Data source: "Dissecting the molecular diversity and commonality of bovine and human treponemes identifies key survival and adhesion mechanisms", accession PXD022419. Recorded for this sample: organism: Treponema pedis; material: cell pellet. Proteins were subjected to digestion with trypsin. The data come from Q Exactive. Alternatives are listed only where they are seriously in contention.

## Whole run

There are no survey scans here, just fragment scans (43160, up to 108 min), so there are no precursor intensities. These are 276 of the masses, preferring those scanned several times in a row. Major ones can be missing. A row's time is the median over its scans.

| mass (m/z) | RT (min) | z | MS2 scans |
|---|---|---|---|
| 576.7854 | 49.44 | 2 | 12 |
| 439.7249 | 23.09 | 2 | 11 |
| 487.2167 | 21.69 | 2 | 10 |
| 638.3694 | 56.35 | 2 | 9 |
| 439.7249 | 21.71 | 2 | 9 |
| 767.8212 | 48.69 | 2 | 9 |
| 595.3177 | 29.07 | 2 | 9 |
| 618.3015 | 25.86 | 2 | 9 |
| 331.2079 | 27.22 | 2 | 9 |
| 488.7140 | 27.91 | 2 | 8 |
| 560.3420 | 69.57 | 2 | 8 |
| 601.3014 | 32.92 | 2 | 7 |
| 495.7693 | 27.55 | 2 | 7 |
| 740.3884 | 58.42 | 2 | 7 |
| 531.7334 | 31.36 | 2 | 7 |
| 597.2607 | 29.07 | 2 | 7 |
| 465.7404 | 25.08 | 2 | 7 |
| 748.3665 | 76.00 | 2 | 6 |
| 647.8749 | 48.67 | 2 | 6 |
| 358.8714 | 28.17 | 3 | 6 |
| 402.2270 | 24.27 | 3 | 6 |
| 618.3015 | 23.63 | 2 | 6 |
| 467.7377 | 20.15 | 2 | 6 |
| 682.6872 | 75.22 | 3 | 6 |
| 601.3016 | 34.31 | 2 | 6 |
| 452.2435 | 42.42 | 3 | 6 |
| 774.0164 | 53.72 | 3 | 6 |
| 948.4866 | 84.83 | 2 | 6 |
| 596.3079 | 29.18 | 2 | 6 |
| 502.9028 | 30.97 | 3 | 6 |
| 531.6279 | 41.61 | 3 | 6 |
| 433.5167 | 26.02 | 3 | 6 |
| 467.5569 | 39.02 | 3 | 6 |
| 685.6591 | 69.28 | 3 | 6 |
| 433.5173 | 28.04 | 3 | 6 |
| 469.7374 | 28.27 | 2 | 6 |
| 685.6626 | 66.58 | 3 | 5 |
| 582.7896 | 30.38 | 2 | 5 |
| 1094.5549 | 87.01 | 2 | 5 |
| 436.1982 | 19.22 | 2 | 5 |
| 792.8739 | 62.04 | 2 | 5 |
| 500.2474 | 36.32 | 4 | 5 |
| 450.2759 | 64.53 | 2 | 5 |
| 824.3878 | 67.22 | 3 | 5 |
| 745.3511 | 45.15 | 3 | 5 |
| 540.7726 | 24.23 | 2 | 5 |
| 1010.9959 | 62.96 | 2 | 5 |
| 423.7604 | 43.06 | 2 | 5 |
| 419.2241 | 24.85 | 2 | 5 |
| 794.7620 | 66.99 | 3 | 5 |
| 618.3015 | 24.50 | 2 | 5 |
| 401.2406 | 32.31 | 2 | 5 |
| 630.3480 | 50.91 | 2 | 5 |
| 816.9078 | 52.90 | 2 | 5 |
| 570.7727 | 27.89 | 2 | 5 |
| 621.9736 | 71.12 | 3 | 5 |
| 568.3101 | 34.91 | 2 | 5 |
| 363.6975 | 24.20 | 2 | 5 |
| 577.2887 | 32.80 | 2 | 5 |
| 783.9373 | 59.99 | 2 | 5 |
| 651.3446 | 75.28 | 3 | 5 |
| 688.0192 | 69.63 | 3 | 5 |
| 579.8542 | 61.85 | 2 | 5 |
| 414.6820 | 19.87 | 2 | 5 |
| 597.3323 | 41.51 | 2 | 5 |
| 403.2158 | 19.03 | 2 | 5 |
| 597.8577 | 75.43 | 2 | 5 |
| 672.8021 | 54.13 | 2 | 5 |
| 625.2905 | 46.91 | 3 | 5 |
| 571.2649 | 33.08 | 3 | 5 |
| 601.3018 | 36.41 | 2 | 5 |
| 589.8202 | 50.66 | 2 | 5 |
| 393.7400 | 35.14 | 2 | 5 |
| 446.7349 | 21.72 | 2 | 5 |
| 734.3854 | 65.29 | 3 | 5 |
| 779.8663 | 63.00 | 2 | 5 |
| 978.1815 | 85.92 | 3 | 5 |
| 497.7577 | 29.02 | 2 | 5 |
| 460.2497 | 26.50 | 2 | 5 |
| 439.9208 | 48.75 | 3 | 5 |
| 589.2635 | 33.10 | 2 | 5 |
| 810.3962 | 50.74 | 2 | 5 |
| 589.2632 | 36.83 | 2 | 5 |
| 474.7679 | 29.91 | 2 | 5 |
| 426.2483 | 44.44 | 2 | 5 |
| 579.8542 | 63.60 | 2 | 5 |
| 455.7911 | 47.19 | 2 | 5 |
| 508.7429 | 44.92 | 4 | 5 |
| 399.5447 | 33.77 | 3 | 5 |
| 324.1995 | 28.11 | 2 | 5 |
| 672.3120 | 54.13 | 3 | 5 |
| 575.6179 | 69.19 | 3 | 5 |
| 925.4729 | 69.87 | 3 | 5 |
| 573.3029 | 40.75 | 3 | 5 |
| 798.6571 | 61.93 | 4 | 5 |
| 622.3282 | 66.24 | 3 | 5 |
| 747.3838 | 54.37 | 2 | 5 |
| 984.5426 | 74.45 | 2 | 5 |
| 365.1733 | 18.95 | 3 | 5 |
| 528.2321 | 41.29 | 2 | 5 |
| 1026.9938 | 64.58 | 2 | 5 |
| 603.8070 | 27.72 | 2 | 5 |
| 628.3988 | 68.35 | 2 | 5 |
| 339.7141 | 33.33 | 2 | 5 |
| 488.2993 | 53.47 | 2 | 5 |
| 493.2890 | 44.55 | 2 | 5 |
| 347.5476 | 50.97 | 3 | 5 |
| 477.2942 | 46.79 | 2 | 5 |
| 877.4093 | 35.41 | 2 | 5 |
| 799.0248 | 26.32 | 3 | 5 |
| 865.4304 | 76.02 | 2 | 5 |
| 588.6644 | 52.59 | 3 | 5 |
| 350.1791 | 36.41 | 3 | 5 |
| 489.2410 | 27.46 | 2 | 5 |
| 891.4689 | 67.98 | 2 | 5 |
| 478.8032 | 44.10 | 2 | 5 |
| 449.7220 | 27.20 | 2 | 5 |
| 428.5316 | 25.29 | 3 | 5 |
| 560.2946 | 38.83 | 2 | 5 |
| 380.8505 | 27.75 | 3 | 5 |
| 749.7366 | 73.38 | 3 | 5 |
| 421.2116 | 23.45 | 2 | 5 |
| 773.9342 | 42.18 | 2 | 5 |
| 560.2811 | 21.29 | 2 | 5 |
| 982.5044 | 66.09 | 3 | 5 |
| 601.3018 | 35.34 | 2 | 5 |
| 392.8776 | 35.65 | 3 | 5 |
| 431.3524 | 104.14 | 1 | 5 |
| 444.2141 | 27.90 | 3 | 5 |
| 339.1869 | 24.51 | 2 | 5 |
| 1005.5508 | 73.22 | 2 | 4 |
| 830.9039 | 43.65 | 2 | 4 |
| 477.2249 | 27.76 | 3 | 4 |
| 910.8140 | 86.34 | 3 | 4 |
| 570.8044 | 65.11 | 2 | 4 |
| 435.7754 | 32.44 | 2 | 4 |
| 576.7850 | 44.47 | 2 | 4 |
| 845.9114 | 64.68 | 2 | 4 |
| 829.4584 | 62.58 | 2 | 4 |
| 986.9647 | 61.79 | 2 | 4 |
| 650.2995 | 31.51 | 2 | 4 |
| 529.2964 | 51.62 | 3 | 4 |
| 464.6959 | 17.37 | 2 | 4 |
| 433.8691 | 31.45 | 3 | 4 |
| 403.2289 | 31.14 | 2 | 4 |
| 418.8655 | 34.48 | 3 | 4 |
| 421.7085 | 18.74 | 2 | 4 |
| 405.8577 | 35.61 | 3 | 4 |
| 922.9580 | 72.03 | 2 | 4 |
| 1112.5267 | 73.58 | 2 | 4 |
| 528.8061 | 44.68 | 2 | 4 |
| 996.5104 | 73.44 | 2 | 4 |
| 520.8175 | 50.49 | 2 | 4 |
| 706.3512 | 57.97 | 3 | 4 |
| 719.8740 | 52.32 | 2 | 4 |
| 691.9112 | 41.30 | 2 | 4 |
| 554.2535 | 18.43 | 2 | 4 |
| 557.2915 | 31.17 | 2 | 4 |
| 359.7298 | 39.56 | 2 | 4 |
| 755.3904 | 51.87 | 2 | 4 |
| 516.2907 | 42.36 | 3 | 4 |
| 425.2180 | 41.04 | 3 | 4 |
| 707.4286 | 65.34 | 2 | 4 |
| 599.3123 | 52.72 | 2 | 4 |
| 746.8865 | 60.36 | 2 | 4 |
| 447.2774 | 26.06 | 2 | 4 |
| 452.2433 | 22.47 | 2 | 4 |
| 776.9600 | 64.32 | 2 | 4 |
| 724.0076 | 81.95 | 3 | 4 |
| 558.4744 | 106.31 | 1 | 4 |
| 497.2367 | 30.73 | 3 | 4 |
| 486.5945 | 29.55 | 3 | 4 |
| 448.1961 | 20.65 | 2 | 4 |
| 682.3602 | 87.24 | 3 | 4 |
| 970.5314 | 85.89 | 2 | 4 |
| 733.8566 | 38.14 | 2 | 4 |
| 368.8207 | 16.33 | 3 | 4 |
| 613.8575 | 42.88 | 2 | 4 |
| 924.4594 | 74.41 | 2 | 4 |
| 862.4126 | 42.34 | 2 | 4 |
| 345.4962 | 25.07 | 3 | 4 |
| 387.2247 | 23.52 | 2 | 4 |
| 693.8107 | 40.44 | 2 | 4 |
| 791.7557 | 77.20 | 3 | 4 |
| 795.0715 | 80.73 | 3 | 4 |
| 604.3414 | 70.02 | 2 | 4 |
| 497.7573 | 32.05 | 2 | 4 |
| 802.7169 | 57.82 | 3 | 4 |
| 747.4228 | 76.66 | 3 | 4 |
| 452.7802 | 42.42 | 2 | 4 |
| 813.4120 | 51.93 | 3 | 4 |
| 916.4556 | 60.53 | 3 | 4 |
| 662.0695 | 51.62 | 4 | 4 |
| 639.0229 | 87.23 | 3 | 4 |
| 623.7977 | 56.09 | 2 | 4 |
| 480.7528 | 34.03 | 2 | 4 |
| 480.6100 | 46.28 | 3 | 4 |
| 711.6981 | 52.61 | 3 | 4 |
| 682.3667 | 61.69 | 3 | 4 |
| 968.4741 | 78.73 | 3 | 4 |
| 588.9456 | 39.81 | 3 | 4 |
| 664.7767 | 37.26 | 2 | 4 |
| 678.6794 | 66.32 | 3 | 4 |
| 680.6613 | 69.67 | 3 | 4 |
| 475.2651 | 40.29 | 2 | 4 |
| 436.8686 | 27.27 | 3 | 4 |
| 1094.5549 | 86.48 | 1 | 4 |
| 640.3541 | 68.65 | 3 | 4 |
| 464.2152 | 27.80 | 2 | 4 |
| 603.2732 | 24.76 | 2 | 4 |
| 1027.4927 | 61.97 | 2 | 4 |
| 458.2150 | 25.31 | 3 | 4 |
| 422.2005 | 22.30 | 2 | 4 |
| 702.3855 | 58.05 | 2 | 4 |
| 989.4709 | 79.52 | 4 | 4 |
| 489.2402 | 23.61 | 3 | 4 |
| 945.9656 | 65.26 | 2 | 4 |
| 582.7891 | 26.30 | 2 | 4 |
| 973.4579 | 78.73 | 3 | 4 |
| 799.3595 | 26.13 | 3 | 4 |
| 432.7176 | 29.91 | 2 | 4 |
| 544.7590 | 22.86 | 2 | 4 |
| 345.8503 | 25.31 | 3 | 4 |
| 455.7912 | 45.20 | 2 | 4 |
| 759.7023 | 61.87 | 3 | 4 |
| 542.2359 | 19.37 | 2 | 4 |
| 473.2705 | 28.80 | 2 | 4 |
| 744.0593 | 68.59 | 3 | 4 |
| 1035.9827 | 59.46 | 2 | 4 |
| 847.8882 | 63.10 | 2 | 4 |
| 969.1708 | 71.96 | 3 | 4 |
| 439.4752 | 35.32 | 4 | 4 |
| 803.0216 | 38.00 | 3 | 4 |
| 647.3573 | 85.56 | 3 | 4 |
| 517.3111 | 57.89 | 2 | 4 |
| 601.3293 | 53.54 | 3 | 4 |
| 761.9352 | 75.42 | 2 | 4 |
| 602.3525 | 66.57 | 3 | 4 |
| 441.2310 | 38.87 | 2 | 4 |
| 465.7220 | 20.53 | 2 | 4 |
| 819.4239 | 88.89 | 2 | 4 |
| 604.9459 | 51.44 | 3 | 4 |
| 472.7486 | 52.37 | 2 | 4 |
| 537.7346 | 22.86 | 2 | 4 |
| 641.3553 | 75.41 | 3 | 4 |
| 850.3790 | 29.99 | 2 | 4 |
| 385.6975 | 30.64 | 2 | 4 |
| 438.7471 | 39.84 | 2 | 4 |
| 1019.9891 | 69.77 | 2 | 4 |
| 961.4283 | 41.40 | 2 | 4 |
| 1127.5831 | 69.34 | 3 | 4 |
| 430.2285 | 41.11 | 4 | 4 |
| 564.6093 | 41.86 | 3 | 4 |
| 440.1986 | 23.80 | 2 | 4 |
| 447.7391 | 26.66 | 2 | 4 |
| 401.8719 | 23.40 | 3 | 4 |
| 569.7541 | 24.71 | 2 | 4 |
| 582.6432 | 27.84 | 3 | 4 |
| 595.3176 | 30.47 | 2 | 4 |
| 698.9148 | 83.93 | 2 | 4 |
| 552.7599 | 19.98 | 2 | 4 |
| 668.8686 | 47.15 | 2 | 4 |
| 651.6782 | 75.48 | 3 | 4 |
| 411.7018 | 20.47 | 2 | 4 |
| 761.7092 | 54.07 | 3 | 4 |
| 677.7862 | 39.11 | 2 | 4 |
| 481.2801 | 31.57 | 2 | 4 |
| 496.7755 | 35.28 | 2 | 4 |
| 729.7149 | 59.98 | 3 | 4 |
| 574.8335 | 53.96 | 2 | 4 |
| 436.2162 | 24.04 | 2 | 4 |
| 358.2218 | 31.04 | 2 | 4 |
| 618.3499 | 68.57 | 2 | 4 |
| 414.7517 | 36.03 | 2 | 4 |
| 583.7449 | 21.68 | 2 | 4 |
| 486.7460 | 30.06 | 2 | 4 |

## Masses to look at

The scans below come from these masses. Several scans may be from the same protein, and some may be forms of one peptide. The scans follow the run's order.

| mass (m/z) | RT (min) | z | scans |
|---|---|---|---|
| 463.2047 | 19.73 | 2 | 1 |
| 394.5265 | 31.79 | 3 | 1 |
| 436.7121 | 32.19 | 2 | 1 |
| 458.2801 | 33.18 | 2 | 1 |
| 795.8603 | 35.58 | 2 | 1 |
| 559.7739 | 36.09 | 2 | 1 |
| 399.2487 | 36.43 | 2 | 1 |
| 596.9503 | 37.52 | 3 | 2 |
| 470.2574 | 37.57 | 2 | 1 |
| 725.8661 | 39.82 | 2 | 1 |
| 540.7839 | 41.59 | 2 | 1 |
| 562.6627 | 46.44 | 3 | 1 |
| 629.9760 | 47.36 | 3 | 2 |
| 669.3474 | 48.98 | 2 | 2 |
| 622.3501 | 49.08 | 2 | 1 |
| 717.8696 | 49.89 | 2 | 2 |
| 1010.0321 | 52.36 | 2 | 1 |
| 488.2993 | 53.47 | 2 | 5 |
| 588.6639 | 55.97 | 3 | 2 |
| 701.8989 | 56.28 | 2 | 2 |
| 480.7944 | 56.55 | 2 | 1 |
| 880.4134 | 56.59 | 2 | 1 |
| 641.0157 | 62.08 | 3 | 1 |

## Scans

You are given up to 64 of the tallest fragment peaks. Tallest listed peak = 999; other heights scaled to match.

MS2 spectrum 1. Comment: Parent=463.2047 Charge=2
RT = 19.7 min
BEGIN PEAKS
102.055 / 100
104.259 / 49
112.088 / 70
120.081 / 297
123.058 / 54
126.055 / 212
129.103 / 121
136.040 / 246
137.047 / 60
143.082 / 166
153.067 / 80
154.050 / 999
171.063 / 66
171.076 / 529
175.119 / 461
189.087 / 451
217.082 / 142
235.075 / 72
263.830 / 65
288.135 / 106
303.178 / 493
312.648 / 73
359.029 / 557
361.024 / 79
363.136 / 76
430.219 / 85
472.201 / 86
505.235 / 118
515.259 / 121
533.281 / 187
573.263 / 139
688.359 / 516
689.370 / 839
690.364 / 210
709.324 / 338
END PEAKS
Sequences that fit:
* SEGFSDGAR: highly likely, 95%
Peak assignments: 102.055 Imm-E, 112.088 Imm-R-NH3, 120.081 Imm-F, 175.119 y1, 189.087 a2, 217.082 b2, 303.178 y3, 505.235 y5, 709.324 y7

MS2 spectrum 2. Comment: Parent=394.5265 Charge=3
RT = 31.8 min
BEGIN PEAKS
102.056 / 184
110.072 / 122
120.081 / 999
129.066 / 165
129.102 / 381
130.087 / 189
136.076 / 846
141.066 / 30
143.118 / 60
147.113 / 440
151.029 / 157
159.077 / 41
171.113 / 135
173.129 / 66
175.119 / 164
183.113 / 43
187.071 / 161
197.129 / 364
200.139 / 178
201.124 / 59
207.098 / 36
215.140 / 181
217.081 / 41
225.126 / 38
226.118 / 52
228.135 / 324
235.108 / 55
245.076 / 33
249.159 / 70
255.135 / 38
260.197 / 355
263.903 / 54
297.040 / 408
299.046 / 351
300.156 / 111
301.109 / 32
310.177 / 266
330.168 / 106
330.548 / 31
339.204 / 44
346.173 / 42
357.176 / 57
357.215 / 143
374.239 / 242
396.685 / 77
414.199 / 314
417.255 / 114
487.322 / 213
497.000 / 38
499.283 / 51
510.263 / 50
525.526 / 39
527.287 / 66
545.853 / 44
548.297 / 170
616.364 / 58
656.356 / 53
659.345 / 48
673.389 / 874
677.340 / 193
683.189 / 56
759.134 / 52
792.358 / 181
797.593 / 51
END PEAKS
Sequences that fit:
* EIFDEMNKR: almost certain, 98%
Peak assignments: 102.056 a1, 120.081 Imm-F, 175.119 y1, 215.140 a2, 225.126 b2-H2O, 330.168 y5-H2O^2, 396.685 y6^2, 417.255 y3, 548.297 y4, 677.340 y5, 792.358 y6

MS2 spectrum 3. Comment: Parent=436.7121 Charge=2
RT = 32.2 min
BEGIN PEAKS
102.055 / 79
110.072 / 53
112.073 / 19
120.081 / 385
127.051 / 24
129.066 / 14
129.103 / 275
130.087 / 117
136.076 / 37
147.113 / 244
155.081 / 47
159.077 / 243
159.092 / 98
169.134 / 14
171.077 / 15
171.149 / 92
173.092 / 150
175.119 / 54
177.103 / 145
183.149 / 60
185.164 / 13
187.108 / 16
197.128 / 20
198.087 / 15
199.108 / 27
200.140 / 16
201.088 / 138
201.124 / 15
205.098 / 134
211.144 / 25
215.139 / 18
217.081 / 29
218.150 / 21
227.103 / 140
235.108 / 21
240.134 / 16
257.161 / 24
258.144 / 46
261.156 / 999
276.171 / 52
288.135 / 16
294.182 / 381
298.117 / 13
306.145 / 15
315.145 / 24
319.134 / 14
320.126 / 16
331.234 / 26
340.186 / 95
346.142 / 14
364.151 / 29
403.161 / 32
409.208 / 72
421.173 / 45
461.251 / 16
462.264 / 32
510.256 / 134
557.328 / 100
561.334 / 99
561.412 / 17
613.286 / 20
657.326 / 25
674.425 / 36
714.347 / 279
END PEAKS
Sequences that fit:
* SAGFTDFK: almost certain, 99%
Peak assignments: 120.081 Imm-F, 129.103 y1-H2O, 130.087 y1-NH3, 147.113 y1, 159.077 b2, 198.087 b3-H2O, 276.171 y2-H2O, 288.135 int GFT-H2O, 294.182 y2, 306.145 int GFT, 346.142 int FTD-H2O, 364.151 int FTD, 409.208 y3, 421.173 int GFTD, 510.256 y4, 657.326 y5, 714.347 y6

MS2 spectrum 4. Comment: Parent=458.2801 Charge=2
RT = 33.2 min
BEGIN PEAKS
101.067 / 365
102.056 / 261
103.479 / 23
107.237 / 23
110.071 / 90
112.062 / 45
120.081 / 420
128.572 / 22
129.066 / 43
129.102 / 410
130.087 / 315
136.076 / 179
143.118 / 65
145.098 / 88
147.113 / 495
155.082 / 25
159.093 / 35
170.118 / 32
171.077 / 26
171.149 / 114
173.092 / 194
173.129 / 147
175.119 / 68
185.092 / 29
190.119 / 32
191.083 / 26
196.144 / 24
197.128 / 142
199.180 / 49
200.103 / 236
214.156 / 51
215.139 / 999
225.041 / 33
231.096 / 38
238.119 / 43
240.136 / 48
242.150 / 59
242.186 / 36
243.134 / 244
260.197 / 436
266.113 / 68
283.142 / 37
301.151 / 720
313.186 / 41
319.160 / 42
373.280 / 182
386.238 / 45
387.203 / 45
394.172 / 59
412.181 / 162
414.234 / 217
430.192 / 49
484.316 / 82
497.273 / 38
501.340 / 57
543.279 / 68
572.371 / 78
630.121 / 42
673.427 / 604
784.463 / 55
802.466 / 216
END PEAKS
Sequences that fit:
* LETAQILK: almost certain, 99%
Peak assignments: 102.056 Imm-E, 129.102 y1-H2O, 130.087 y1-NH3, 145.098 int TA-CO, 147.113 y1, 155.082 int TA-H2O, 173.092 int TA, 200.103 int AQ, 214.156 int QI-CO, 215.139 a2, 231.096 int ET, 242.150 int QI, 242.186 y2-H2O, 243.134 b2, 260.197 y2, 283.142 int TAQ-H2O, 301.151 int TAQ, 313.186 int AQI, 373.280 y3, 414.234 int TAQI, 430.192 int ETAQ, 484.316 y4-NH3, 501.340 y4, 543.279 b5, 572.371 y5, 673.427 y6, 784.463 y7-H2O, 802.466 y7

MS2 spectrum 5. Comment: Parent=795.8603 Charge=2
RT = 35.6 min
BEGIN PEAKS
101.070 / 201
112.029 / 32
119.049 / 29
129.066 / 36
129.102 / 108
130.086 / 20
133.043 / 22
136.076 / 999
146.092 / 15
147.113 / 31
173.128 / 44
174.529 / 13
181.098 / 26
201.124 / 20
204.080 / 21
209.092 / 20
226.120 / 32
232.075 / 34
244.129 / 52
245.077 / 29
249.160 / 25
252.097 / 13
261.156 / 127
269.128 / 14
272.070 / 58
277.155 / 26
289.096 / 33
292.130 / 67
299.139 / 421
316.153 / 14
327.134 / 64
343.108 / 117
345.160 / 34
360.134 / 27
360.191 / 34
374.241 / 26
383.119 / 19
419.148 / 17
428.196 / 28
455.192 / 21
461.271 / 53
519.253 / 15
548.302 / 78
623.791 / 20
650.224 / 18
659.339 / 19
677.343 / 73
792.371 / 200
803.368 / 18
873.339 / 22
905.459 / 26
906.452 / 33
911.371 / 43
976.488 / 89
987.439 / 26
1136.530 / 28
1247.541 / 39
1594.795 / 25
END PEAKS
Sequences that fit:
* YYQC(+57.02)AIDESSLNK: almost certain, 99%
Peak assignments: 101.070 Imm-Q, 129.102 y1-H2O, 130.086 y1-NH3, 133.043 Imm-C(cam), 136.076 Imm-Y, 147.113 y1, 173.128 int SL-CO, 201.124 int SL, 204.080 int C(+57.02)A-CO, 232.075 int C(+57.02)A, 244.129 y2-NH3, 245.077 int DE, 261.156 y2, 289.096 int QC(+57.02), 292.130 int YQ, 299.139 a2, 327.134 b2, 345.160 int C(+57.02)AI, 360.134 int QC(+57.02)A, 374.241 y3, 455.192 b3, 461.271 y4, 548.302 y5, 623.791 y11-H2O^2, 659.339 y6-H2O, 677.343 y6, 792.371 y7, 905.459 y8, 976.488 y9, 1136.530 y10, 1247.541 y11-NH3

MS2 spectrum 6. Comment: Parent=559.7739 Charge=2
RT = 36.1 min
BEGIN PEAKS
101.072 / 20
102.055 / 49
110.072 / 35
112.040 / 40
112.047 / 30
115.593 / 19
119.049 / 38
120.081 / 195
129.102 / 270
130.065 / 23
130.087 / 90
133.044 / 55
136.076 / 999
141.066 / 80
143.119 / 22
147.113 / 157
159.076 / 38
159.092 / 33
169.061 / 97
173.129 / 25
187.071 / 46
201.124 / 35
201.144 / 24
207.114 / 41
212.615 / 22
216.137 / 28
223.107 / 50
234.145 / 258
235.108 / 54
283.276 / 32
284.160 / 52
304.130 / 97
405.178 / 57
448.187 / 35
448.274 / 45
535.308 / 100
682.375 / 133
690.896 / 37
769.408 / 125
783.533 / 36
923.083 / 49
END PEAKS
Sequences that fit:
* EGYSFSTISK: almost certain, 99%
Peak assignments: 102.055 a1, 120.081 Imm-F, 129.102 y1-H2O, 130.087 y1-NH3, 136.076 Imm-Y, 147.113 y1, 159.076 a2, 169.061 b2-H2O, 173.129 int IS-CO, 187.071 b2, 201.124 int IS, 207.114 int SF-CO, 216.137 y2-H2O, 234.145 y2, 235.108 int SF, 448.274 y4, 535.308 y5, 682.375 y6, 769.408 y7

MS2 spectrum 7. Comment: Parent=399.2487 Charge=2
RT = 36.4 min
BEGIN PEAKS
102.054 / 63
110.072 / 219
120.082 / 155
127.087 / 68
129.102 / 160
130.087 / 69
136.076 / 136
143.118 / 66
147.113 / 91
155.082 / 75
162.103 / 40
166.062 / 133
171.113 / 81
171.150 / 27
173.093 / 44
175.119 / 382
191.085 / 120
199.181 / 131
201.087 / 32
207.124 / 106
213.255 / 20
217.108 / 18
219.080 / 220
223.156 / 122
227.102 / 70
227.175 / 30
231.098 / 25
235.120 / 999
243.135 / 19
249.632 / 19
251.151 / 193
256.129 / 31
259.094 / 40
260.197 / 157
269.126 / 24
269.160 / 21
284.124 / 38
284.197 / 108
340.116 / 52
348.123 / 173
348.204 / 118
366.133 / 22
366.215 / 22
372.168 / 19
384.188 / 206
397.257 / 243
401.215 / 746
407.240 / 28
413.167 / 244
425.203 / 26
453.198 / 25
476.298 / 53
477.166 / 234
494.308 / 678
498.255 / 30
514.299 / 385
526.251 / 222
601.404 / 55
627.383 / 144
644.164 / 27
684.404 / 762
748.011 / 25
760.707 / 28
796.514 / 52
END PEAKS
Sequences that fit:
* LGIIPER: almost certain, 99%
Peak assignments: 102.054 Imm-E, 143.118 a2, 171.113 b2, 175.119 y1, 284.197 b3, 384.188 y3-NH3, 401.215 y3, 514.299 y4, 627.383 y5, 684.404 y6
Likely co-fragmented peptide: M(+15.99)AEEIIPHLK, 3+, precursor 399.55. Ions: 147.113 y1, 219.080 b2, 260.197 y2, 348.123 b3, 397.257 y3, 477.166 b4, 494.308 y4

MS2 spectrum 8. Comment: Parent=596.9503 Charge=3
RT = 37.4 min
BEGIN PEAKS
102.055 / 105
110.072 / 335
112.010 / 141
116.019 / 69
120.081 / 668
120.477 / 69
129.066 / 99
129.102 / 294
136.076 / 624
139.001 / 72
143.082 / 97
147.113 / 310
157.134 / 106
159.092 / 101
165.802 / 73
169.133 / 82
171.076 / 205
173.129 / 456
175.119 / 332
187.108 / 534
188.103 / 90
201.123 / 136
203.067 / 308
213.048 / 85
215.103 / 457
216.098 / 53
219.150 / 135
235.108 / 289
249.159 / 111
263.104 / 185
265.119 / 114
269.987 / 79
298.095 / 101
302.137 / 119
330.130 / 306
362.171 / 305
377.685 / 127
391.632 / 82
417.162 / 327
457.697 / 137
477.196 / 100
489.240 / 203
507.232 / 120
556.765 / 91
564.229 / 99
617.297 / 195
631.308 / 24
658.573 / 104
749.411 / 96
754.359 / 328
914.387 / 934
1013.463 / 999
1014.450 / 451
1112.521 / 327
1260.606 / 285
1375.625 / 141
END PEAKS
Sequences that fit:
* ISDVDFVVC(+57.02)HQANER: almost certain, 99%
Peak assignments: 102.055 Imm-E, 110.072 Imm-H, 120.081 Imm-F, 173.129 a2, 175.119 y1, 187.108 int DV-CO, 201.123 b2, 203.067 int SD, 215.103 int DV, 235.108 int DF-CO, 263.104 int DF, 298.095 int C(+57.02)H, 330.130 int DVD, 362.171 int VDF, 377.685 y6^2, 417.162 int SDVD, 457.697 y7^2, 477.196 int DVDF, 489.240 y4, 507.232 y8^2, 556.765 y9^2, 617.297 y5, 754.359 y6, 914.387 y7, 1013.463 y8, 1112.521 y9

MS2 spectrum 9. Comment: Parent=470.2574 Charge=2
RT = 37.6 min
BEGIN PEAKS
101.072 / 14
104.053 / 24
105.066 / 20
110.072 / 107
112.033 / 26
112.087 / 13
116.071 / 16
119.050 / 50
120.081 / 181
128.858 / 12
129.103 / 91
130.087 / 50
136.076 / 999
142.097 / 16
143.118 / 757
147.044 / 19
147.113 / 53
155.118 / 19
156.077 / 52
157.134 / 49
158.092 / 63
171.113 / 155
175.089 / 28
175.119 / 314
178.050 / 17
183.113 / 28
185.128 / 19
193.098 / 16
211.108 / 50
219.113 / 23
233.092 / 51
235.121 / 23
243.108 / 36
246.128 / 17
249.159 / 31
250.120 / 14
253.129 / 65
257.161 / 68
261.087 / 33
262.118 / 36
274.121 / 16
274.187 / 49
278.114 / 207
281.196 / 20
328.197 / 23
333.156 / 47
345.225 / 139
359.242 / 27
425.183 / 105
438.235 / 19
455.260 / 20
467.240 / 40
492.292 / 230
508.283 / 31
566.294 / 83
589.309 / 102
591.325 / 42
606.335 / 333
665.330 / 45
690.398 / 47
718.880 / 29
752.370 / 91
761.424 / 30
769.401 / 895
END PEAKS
Sequences that fit:
* AVYNFAVR: almost certain, 99%
Peak assignments: 112.087 Imm-R-NH3, 120.081 Imm-F, 136.076 Imm-Y, 143.118 a2, 158.092 y1-NH3, 171.113 b2, 175.119 y1, 219.113 int FA, 250.120 int YN-CO, 257.161 y2-NH3, 262.118 int NF, 274.187 y2, 278.114 int YN, 328.197 y3-NH3, 333.156 int NFA, 345.225 y3, 425.183 int YNF, 492.292 y4, 589.309 y5-NH3, 606.335 y5, 752.370 y6-NH3, 769.401 y6

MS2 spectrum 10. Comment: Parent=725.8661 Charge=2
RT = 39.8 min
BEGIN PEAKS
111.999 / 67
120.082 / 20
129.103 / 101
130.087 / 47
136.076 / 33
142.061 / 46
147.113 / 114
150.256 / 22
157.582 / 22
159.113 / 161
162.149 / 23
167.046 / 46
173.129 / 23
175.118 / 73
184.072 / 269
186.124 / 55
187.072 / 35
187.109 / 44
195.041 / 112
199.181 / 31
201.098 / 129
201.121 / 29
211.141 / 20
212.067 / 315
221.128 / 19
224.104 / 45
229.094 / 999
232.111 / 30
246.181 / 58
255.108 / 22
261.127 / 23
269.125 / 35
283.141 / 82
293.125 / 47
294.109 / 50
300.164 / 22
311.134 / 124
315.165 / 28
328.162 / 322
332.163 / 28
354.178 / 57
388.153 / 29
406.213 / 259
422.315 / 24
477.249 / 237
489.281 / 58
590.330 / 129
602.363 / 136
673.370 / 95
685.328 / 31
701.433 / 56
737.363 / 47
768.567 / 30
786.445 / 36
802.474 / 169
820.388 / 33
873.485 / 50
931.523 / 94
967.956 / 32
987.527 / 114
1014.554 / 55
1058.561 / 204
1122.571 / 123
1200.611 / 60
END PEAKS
Sequences that fit:
* SVGEM(+15.99)ETVINLSR: highly likely, 90%
Peak assignments: 159.113 a2, 175.118 y1, 187.109 b2, 489.281 y4, 602.363 y5, 701.433 y6, 802.474 y7, 931.523 y8, 1014.554 y9-CH4SO
Likely co-fragmented peptide: NNVANSLM(+15.99)IAC(+57.02)VK, 2+, precursor 725.36. Ions: 147.113 y1, 229.094 b2, 246.181 y2, 328.162 b3, 406.213 y3, 477.249 y4, 590.330 y5, 1122.571 y10

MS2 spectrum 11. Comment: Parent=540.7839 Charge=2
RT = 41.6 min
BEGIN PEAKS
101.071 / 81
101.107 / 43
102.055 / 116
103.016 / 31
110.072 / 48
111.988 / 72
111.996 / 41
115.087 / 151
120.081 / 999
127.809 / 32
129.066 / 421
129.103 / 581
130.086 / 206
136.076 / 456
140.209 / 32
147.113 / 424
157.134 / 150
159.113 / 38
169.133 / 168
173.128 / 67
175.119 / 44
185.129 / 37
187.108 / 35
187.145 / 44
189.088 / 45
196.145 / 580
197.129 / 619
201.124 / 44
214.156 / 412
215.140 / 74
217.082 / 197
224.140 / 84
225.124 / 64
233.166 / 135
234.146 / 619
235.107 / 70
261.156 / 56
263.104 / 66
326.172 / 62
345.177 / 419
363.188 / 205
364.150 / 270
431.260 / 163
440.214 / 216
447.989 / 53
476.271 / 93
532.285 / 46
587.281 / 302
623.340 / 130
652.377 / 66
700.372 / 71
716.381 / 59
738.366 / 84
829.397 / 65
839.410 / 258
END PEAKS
Sequences that fit:
* QITDFIESK: almost certain, 99%
Peak assignments: 101.071 a1, 101.107 Imm-K, 102.055 Imm-E, 120.081 Imm-F, 129.103 y1-H2O, 130.086 y1-NH3, 147.113 y1, 187.145 int IT-CO, 189.088 int TD-CO, 197.129 int IT-H2O, 214.156 a2, 215.140 int IT, 217.082 int TD, 224.140 b2-H2O, 225.124 b2-NH3, 234.146 y2, 235.107 int DF-CO, 263.104 int DF, 326.172 b3-NH3, 345.177 y3-H2O, 363.188 y3, 364.150 int TDF, 440.214 b4-H2O, 476.271 y4, 587.281 b5-H2O, 623.340 y5, 700.372 b6-H2O, 738.366 y6, 839.410 y7

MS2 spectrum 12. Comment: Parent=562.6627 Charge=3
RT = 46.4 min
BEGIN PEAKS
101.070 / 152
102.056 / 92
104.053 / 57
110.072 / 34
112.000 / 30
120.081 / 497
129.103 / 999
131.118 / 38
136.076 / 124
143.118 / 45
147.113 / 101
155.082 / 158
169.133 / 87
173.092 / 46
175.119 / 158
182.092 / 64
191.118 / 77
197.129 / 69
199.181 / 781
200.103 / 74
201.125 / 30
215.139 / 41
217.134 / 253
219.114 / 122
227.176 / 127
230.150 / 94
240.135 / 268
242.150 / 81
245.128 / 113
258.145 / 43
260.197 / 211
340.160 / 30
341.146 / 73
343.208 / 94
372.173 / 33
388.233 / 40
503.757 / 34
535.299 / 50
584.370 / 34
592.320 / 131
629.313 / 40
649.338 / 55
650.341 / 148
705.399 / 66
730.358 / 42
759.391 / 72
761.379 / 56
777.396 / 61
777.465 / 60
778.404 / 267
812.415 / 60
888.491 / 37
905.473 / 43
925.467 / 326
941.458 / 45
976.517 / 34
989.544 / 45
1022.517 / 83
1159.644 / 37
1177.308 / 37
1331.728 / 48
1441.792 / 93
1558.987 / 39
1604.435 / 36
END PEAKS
Sequences that fit:
* IIQATGLTKEEIEKL: highly likely, 90%
Peak assignments: 101.070 Imm-Q, 199.181 a2, 227.176 b2, 260.197 y2, 888.491 y7, 989.544 y8, 1159.644 y10, 1331.728 y12, 1441.792 y13-H2O

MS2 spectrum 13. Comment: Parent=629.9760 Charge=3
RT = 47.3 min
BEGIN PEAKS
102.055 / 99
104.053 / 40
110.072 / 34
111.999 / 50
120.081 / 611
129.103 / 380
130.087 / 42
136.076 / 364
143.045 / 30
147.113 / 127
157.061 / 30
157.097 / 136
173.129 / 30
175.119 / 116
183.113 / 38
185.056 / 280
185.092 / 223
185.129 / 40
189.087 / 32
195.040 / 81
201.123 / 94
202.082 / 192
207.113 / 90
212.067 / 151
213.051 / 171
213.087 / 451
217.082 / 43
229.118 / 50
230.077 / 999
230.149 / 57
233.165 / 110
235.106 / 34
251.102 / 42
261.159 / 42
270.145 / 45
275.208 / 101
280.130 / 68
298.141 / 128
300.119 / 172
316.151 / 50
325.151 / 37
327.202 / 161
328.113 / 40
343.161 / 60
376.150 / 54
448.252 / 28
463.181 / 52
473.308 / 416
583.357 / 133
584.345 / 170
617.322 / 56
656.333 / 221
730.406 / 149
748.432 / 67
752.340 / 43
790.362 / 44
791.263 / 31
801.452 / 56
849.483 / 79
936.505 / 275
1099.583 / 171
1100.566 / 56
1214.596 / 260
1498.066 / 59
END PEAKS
Sequences that fit:
* DNLFSPDYSTFQPTKK: almost certain, 99%
Peak assignments: 120.081 Imm-F, 129.103 y1-H2O, 130.087 y1-NH3, 136.076 Imm-Y, 147.113 y1, 157.097 int SP-CO, 185.092 int SP, 189.087 int ST, 202.082 a2, 207.113 int FS-CO, 212.067 b2-H2O, 213.051 b2-NH3, 213.087 int PD, 230.077 b2, 230.149 int TK, 233.165 int LF-CO, 235.106 int FS, 251.102 int YS, 261.159 int LF, 275.208 y2, 300.119 int SPD, 325.151 b3-H2O, 327.202 int PTK, 343.161 b3, 376.150 int PDY, 463.181 int SPDY, 473.308 y4, 583.357 y5-H2O, 584.345 y5-NH3, 656.333 y11^2, 748.432 y6, 849.483 y7, 936.505 y8, 1099.583 y9, 1214.596 y10

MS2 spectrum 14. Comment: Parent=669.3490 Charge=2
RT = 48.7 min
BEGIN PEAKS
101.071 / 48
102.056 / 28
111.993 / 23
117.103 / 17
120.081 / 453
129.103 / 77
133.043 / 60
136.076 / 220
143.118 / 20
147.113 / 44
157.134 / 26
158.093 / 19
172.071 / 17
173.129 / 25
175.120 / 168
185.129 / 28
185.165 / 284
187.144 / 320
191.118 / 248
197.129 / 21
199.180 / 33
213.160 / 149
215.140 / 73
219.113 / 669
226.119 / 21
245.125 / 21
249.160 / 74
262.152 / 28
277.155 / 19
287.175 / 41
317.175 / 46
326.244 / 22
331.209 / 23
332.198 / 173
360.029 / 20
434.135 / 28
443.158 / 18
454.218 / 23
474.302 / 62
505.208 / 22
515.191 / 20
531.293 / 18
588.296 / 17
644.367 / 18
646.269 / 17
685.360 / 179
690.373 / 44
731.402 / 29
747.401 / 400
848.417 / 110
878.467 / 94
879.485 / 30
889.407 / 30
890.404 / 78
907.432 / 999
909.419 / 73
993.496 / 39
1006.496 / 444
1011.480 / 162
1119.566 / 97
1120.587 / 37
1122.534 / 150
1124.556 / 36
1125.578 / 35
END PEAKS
Sequences that fit:
* FALVC(+57.02)GSEVLSR: almost certain, 99%
Peak assignments: 102.056 Imm-E, 120.081 Imm-F, 133.043 Imm-C(cam), 157.134 int AL-CO, 158.093 y1-NH3, 175.120 y1, 185.129 int AL, 185.165 int LV-CO, 191.118 a2, 213.160 int LV, 219.113 b2, 245.125 y2-NH3, 262.152 y2, 332.198 b3, 434.135 int C(+57.02)GSE, 454.218 y8^2, 474.302 y4, 690.373 y6, 747.401 y7, 889.407 y8-H2O, 890.404 y8-NH3, 907.432 y8, 1006.496 y9, 1119.566 y10

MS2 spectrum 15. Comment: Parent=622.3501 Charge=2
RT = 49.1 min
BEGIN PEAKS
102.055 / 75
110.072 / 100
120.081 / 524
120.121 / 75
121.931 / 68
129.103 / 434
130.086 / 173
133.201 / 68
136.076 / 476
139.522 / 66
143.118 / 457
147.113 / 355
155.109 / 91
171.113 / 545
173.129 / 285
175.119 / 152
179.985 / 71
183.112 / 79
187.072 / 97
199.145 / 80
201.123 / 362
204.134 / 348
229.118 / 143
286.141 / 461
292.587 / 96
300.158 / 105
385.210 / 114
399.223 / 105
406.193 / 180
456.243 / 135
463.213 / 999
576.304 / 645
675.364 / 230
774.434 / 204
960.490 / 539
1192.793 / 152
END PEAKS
Sequences that fit:
* IGIGEVVLGSDGK: almost certain, 99%
Peak assignments: 102.055 Imm-E, 129.103 y1-H2O, 130.086 y1-NH3, 143.118 a2, 147.113 y1, 171.113 b2, 187.072 int GE, 199.145 int VV, 201.123 int EV-CO, 204.134 y2, 229.118 int EV, 286.141 int GEV, 385.210 int GEVV, 399.223 int IGEV, 406.193 y4, 463.213 y5, 576.304 y6, 675.364 y7, 774.434 y8, 960.490 y10

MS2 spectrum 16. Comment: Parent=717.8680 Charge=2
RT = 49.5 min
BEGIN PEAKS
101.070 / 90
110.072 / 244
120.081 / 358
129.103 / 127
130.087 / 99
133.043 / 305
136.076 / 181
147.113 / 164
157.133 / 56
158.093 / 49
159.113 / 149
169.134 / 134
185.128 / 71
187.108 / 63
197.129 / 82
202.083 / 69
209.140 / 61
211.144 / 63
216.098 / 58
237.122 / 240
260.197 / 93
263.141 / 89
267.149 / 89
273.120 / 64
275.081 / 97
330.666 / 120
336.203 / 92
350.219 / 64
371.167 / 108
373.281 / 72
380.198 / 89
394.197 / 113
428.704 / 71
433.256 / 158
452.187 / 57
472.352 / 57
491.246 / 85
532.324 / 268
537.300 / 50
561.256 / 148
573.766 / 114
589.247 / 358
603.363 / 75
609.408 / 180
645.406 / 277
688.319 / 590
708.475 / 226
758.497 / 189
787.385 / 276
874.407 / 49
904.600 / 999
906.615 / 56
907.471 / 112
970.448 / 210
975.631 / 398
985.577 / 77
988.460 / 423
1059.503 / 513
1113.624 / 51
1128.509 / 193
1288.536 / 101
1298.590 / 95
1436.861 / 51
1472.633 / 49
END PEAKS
Sequences that fit:
* SVGEMETVINLSR: about even, 60%
Peak assignments: 158.093 y1-NH3, 159.113 a2, 187.108 b2
Likely co-fragmented peptide: ANEHHVVSNASC(+57.02)TTNC(+57.02)LAPVVHVLLK, 4+, precursor 718.37. Ions: 147.113 y1, 260.197 y2, 373.281 y3, 452.187 b4, 472.352 y4, 589.247 b5, 609.408 y5, 688.319 b6, 708.475 y6, 787.385 b7, 904.600 y8, 975.631 y9, 988.460 b9, 1059.503 b10

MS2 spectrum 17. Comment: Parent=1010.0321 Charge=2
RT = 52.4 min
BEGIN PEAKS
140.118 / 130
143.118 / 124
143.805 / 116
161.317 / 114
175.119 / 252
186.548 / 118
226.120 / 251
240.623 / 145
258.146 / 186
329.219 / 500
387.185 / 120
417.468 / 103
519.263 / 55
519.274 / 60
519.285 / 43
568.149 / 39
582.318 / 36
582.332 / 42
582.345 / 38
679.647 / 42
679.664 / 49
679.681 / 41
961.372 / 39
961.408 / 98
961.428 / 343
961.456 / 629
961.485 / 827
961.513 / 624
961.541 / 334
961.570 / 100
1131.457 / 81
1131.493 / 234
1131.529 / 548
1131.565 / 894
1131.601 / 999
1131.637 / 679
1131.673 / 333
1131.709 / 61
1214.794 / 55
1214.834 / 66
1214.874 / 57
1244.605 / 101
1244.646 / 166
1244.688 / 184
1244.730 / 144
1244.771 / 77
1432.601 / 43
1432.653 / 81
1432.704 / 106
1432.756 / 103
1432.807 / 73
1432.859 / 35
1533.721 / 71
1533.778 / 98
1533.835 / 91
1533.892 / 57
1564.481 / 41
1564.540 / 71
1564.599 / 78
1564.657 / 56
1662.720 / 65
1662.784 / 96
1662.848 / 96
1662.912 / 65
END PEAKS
Sequences that fit:
* VSGIETSTIGIGGGTVAAC(+57.02)LR: highly likely, 90%
Peak assignments: 175.119 y1, 226.120 b3-H2O, 258.146 int SGI, 387.185 int SGIE, 519.274 y4, 961.485 y10, 1131.601 y12, 1244.688 y13, 1432.756 y15, 1533.778 y16, 1662.848 y17

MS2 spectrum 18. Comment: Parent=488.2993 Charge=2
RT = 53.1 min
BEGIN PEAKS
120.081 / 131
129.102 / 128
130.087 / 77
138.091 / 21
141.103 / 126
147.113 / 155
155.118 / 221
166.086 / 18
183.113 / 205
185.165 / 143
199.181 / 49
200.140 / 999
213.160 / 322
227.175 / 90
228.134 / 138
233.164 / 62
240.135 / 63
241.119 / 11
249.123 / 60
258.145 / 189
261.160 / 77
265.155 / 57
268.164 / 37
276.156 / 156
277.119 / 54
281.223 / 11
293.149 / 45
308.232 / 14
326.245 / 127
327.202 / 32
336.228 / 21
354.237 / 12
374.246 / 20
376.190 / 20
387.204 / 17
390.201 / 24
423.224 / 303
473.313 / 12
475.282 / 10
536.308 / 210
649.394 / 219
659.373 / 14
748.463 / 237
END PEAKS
Sequences that fit:
* NIVLLFEK: almost certain, 99%
Peak assignments: 120.081 Imm-F, 129.102 y1-H2O, 130.087 y1-NH3, 147.113 y1, 185.165 int IV-CO, 199.181 int LL-CO, 200.140 a2, 213.160 int IV, 227.175 int LL, 228.134 b2, 233.164 int LF-CO, 249.123 int FE-CO, 258.145 y2-H2O, 261.160 int LF, 276.156 y2, 277.119 int FE, 326.245 int IVL, 327.202 b3, 374.246 int LLF, 390.201 int LFE, 423.224 y3, 473.313 int VLLF, 536.308 y4, 649.394 y5, 748.463 y6

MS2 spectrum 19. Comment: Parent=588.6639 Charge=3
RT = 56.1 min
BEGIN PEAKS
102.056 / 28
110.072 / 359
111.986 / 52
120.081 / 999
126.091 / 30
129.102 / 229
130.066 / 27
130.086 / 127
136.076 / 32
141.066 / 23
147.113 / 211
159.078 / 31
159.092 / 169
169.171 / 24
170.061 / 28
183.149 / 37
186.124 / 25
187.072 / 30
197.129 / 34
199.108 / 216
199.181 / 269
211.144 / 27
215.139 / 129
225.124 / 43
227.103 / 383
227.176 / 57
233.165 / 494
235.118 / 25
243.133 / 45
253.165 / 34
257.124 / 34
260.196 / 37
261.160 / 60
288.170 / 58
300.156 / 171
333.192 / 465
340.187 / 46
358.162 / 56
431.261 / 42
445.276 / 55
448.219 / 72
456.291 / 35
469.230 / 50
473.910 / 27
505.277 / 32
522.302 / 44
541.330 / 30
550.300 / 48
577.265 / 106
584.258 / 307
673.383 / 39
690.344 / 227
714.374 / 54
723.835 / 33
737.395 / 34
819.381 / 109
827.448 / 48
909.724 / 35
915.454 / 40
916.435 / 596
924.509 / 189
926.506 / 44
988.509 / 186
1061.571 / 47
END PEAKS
Sequences that fit: unidentified

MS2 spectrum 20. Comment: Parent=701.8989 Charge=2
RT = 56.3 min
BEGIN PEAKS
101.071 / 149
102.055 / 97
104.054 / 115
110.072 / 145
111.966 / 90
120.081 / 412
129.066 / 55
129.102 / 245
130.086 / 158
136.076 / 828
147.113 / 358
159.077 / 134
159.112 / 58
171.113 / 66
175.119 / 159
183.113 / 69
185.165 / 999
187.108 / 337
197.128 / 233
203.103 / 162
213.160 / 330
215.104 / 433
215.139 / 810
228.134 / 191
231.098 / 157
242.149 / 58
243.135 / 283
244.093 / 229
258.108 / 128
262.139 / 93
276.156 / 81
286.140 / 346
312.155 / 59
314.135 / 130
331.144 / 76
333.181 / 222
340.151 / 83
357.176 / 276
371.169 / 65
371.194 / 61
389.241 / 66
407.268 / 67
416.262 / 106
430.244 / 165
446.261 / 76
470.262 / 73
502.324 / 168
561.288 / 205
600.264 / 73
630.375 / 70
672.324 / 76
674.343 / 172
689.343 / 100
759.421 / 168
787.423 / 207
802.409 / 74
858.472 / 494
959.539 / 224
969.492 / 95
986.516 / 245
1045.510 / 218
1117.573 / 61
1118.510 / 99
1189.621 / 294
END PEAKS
Sequences that fit:
* VITETVEQLLEK isolated at M+1: almost certain, 99%
Peak assignments: 101.071 Imm-Q, 102.055 Imm-E, 129.102 y1-H2O, 130.086 y1-NH3, 147.113 y1, 185.165 a2, 213.160 b2, 276.156 y2, 357.176 int VEQ, 371.194 int EQL, 389.241 y3, 470.262 int VEQL, 502.324 y4, 630.375 y5, 759.421 y6, 959.539 y8, 1189.621 y10

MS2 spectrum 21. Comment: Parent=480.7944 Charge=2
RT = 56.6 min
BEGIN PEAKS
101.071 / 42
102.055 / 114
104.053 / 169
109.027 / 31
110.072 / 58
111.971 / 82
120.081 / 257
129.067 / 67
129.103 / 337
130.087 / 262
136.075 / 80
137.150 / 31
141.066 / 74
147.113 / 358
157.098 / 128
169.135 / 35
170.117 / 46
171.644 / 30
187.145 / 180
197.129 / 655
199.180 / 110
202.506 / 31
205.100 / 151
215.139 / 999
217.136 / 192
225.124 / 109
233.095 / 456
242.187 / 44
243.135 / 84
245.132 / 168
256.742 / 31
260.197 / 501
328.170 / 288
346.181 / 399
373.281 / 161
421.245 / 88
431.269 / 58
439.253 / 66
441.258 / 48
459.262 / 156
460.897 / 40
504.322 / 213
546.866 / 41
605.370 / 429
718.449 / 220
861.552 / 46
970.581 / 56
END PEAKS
Sequences that fit:
* ELLTMILK: almost certain, 99%
Peak assignments: 102.055 a1, 104.053 Imm-M, 129.103 y1-H2O, 130.087 y1-NH3, 147.113 y1, 205.100 int TM-CO, 215.139 a2, 217.136 int MI-CO, 225.124 b2-H2O, 233.095 int TM, 242.187 y2-H2O, 243.135 b2, 245.132 int MI, 260.197 y2, 328.170 int LTM-H2O, 346.181 int LTM, 373.281 y3, 439.253 b4-H2O, 459.262 int LLTM, 504.322 y4, 605.370 y5, 718.449 y6

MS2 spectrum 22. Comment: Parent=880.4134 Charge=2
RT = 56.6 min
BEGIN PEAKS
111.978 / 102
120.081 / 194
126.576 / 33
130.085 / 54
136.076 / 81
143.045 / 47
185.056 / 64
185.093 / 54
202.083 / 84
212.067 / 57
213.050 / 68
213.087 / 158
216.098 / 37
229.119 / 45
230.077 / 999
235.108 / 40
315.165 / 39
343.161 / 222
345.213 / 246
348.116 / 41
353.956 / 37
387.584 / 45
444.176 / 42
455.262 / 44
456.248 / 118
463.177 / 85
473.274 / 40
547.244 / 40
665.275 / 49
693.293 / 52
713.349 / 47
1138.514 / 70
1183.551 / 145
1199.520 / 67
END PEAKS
Against scan 13, the neutral mass is about 128.09 Da lighter. Shared peaks include scan 13's b2 and b3. Moved by the same mass: that scan's y4 to 345.213 (y3 here).
Sequences that fit:
* DNLFSPDYSTFQPTK: highly likely, 90%
Peak assignments: 120.081 Imm-F, 130.085 y1-NH3, 136.076 Imm-Y, 185.093 int SP, 202.083 a2, 212.067 b2-H2O, 213.050 b2-NH3, 213.087 int PD, 230.077 b2, 235.108 int FS, 315.165 a3, 343.161 b3, 345.213 y3, 455.262 y4-H2O, 456.248 y4-NH3, 473.274 y4, 1183.551 y10

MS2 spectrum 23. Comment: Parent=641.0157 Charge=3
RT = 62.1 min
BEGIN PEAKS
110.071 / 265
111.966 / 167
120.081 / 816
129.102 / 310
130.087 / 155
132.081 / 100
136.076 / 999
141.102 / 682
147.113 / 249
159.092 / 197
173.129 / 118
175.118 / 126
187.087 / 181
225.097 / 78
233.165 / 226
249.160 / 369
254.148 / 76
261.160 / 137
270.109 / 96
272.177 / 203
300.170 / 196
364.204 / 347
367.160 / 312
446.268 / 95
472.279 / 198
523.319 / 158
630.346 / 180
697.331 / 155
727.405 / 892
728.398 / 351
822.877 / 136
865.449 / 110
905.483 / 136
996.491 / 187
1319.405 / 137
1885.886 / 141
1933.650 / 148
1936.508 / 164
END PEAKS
Sequences that fit:
* LWIMSHLDVVPPGDLTK: highly likely, 90%
Peak assignments: 110.071 Imm-H, 129.102 y1-H2O, 130.087 y1-NH3, 147.113 y1, 159.092 Imm-W, 270.109 int PGD, 272.177 a2, 300.170 b2, 364.204 y7^2, 367.160 int PPGD, 630.346 y6, 727.405 y7, 996.491 b8

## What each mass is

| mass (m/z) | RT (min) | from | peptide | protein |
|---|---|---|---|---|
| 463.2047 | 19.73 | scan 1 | SEGFSDGAR | Rpn family recombination-promoting nuclease/putative transposase (S5ZRC0) |
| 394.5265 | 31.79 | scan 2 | EIFDEMNKR | Diaminopimelate aminotransferase (S5ZX09) |
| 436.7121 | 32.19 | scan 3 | SAGFTDFK | Diaminopimelate aminotransferase (S5ZX09) |
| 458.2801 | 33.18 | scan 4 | LETAQILK | Rpn family recombination-promoting nuclease/putative transposase (S5ZRC0) |
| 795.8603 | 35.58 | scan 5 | YYQC(+57.02)AIDESSLNK | Rpn family recombination-promoting nuclease/putative transposase (S5ZRC0) |
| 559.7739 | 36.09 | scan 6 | EGYSFSTISK | a variant or close relative of Divergent polysaccharide deacetylase (A0A0B7GTL0) |
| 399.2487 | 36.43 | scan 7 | LGIIPER | Diaminopimelate aminotransferase (S5ZX09) |
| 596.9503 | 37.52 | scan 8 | ISDVDFVVC(+57.02)HQANER | fabH |
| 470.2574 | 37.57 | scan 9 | AVYNFAVR | fabH |
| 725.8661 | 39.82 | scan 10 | SVGEM(+15.99)ETVINLSR | Paraslipin (A0A0B7GXI6) |
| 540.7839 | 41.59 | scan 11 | QITDFIESK | Diaminopimelate aminotransferase (S5ZX09) |
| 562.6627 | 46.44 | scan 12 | IIQATGLTKEEIEKL | Rpn family recombination-promoting nuclease/putative transposase (S5ZRC0) |
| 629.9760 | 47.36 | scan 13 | DNLFSPDYSTFQPTKK | Diaminopimelate aminotransferase (S5ZX09) |
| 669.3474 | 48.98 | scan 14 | FALVC(+57.02)GSEVLSR | fabH |
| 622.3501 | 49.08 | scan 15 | IGIGEVVLGSDGK | fabH |
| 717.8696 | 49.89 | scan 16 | SVGEMETVINLSR (uncertain) | Paraslipin (A0A0B7GXI6), if the peptide is right |
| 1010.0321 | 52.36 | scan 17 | VSGIETSTIGIGGGTVAAC(+57.02)LR | Diaminopimelate aminotransferase (S5ZX09) |
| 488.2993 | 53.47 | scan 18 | NIVLLFEK | Ornithine carbamoyltransferase (A0AA87TEX5) |
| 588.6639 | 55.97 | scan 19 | unlabelled | - |
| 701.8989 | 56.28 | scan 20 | VITETVEQLLEK isolated at M+1 | fabH |
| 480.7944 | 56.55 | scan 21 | ELLTMILK | Rpn family recombination-promoting nuclease/putative transposase (S5ZRC0) |
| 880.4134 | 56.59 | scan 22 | DNLFSPDYSTFQPTK | Diaminopimelate aminotransferase (S5ZX09) |
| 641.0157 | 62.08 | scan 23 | LWIMSHLDVVPPGDLTK | Diaminopimelate aminotransferase (S5ZX09) |

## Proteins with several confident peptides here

- Scans 1, 4, 5, 12 and 21: 5 peptides of Rpn family recombination-promoting nuclease/putative transposase (TPE_0052, S5ZRC0, Treponema pedis). These scans cover residues 71-78, 134-146, 281-289, 293-300 and 309-323 of its 323 residues.
- Scans 2, 3, 7, 11, 13, 17, 22 and 23: 8 peptides of Diaminopimelate aminotransferase (TPE_0035, S5ZX09, Treponema pedis). These scans cover residues 6-14, 53-60, 90-106, 146-152, 251-266, 296-304 and 346-366 of its 407 residues.
- Scans 8, 9, 14, 15 and 20: 5 peptides of Beta-ketoacyl-[acyl-carrier-protein] synthase III (fabH, S6A4K2, Treponema pedis). These scans cover residues 137-148, 179-191, 210-229 and 234-248 of its 316 residues.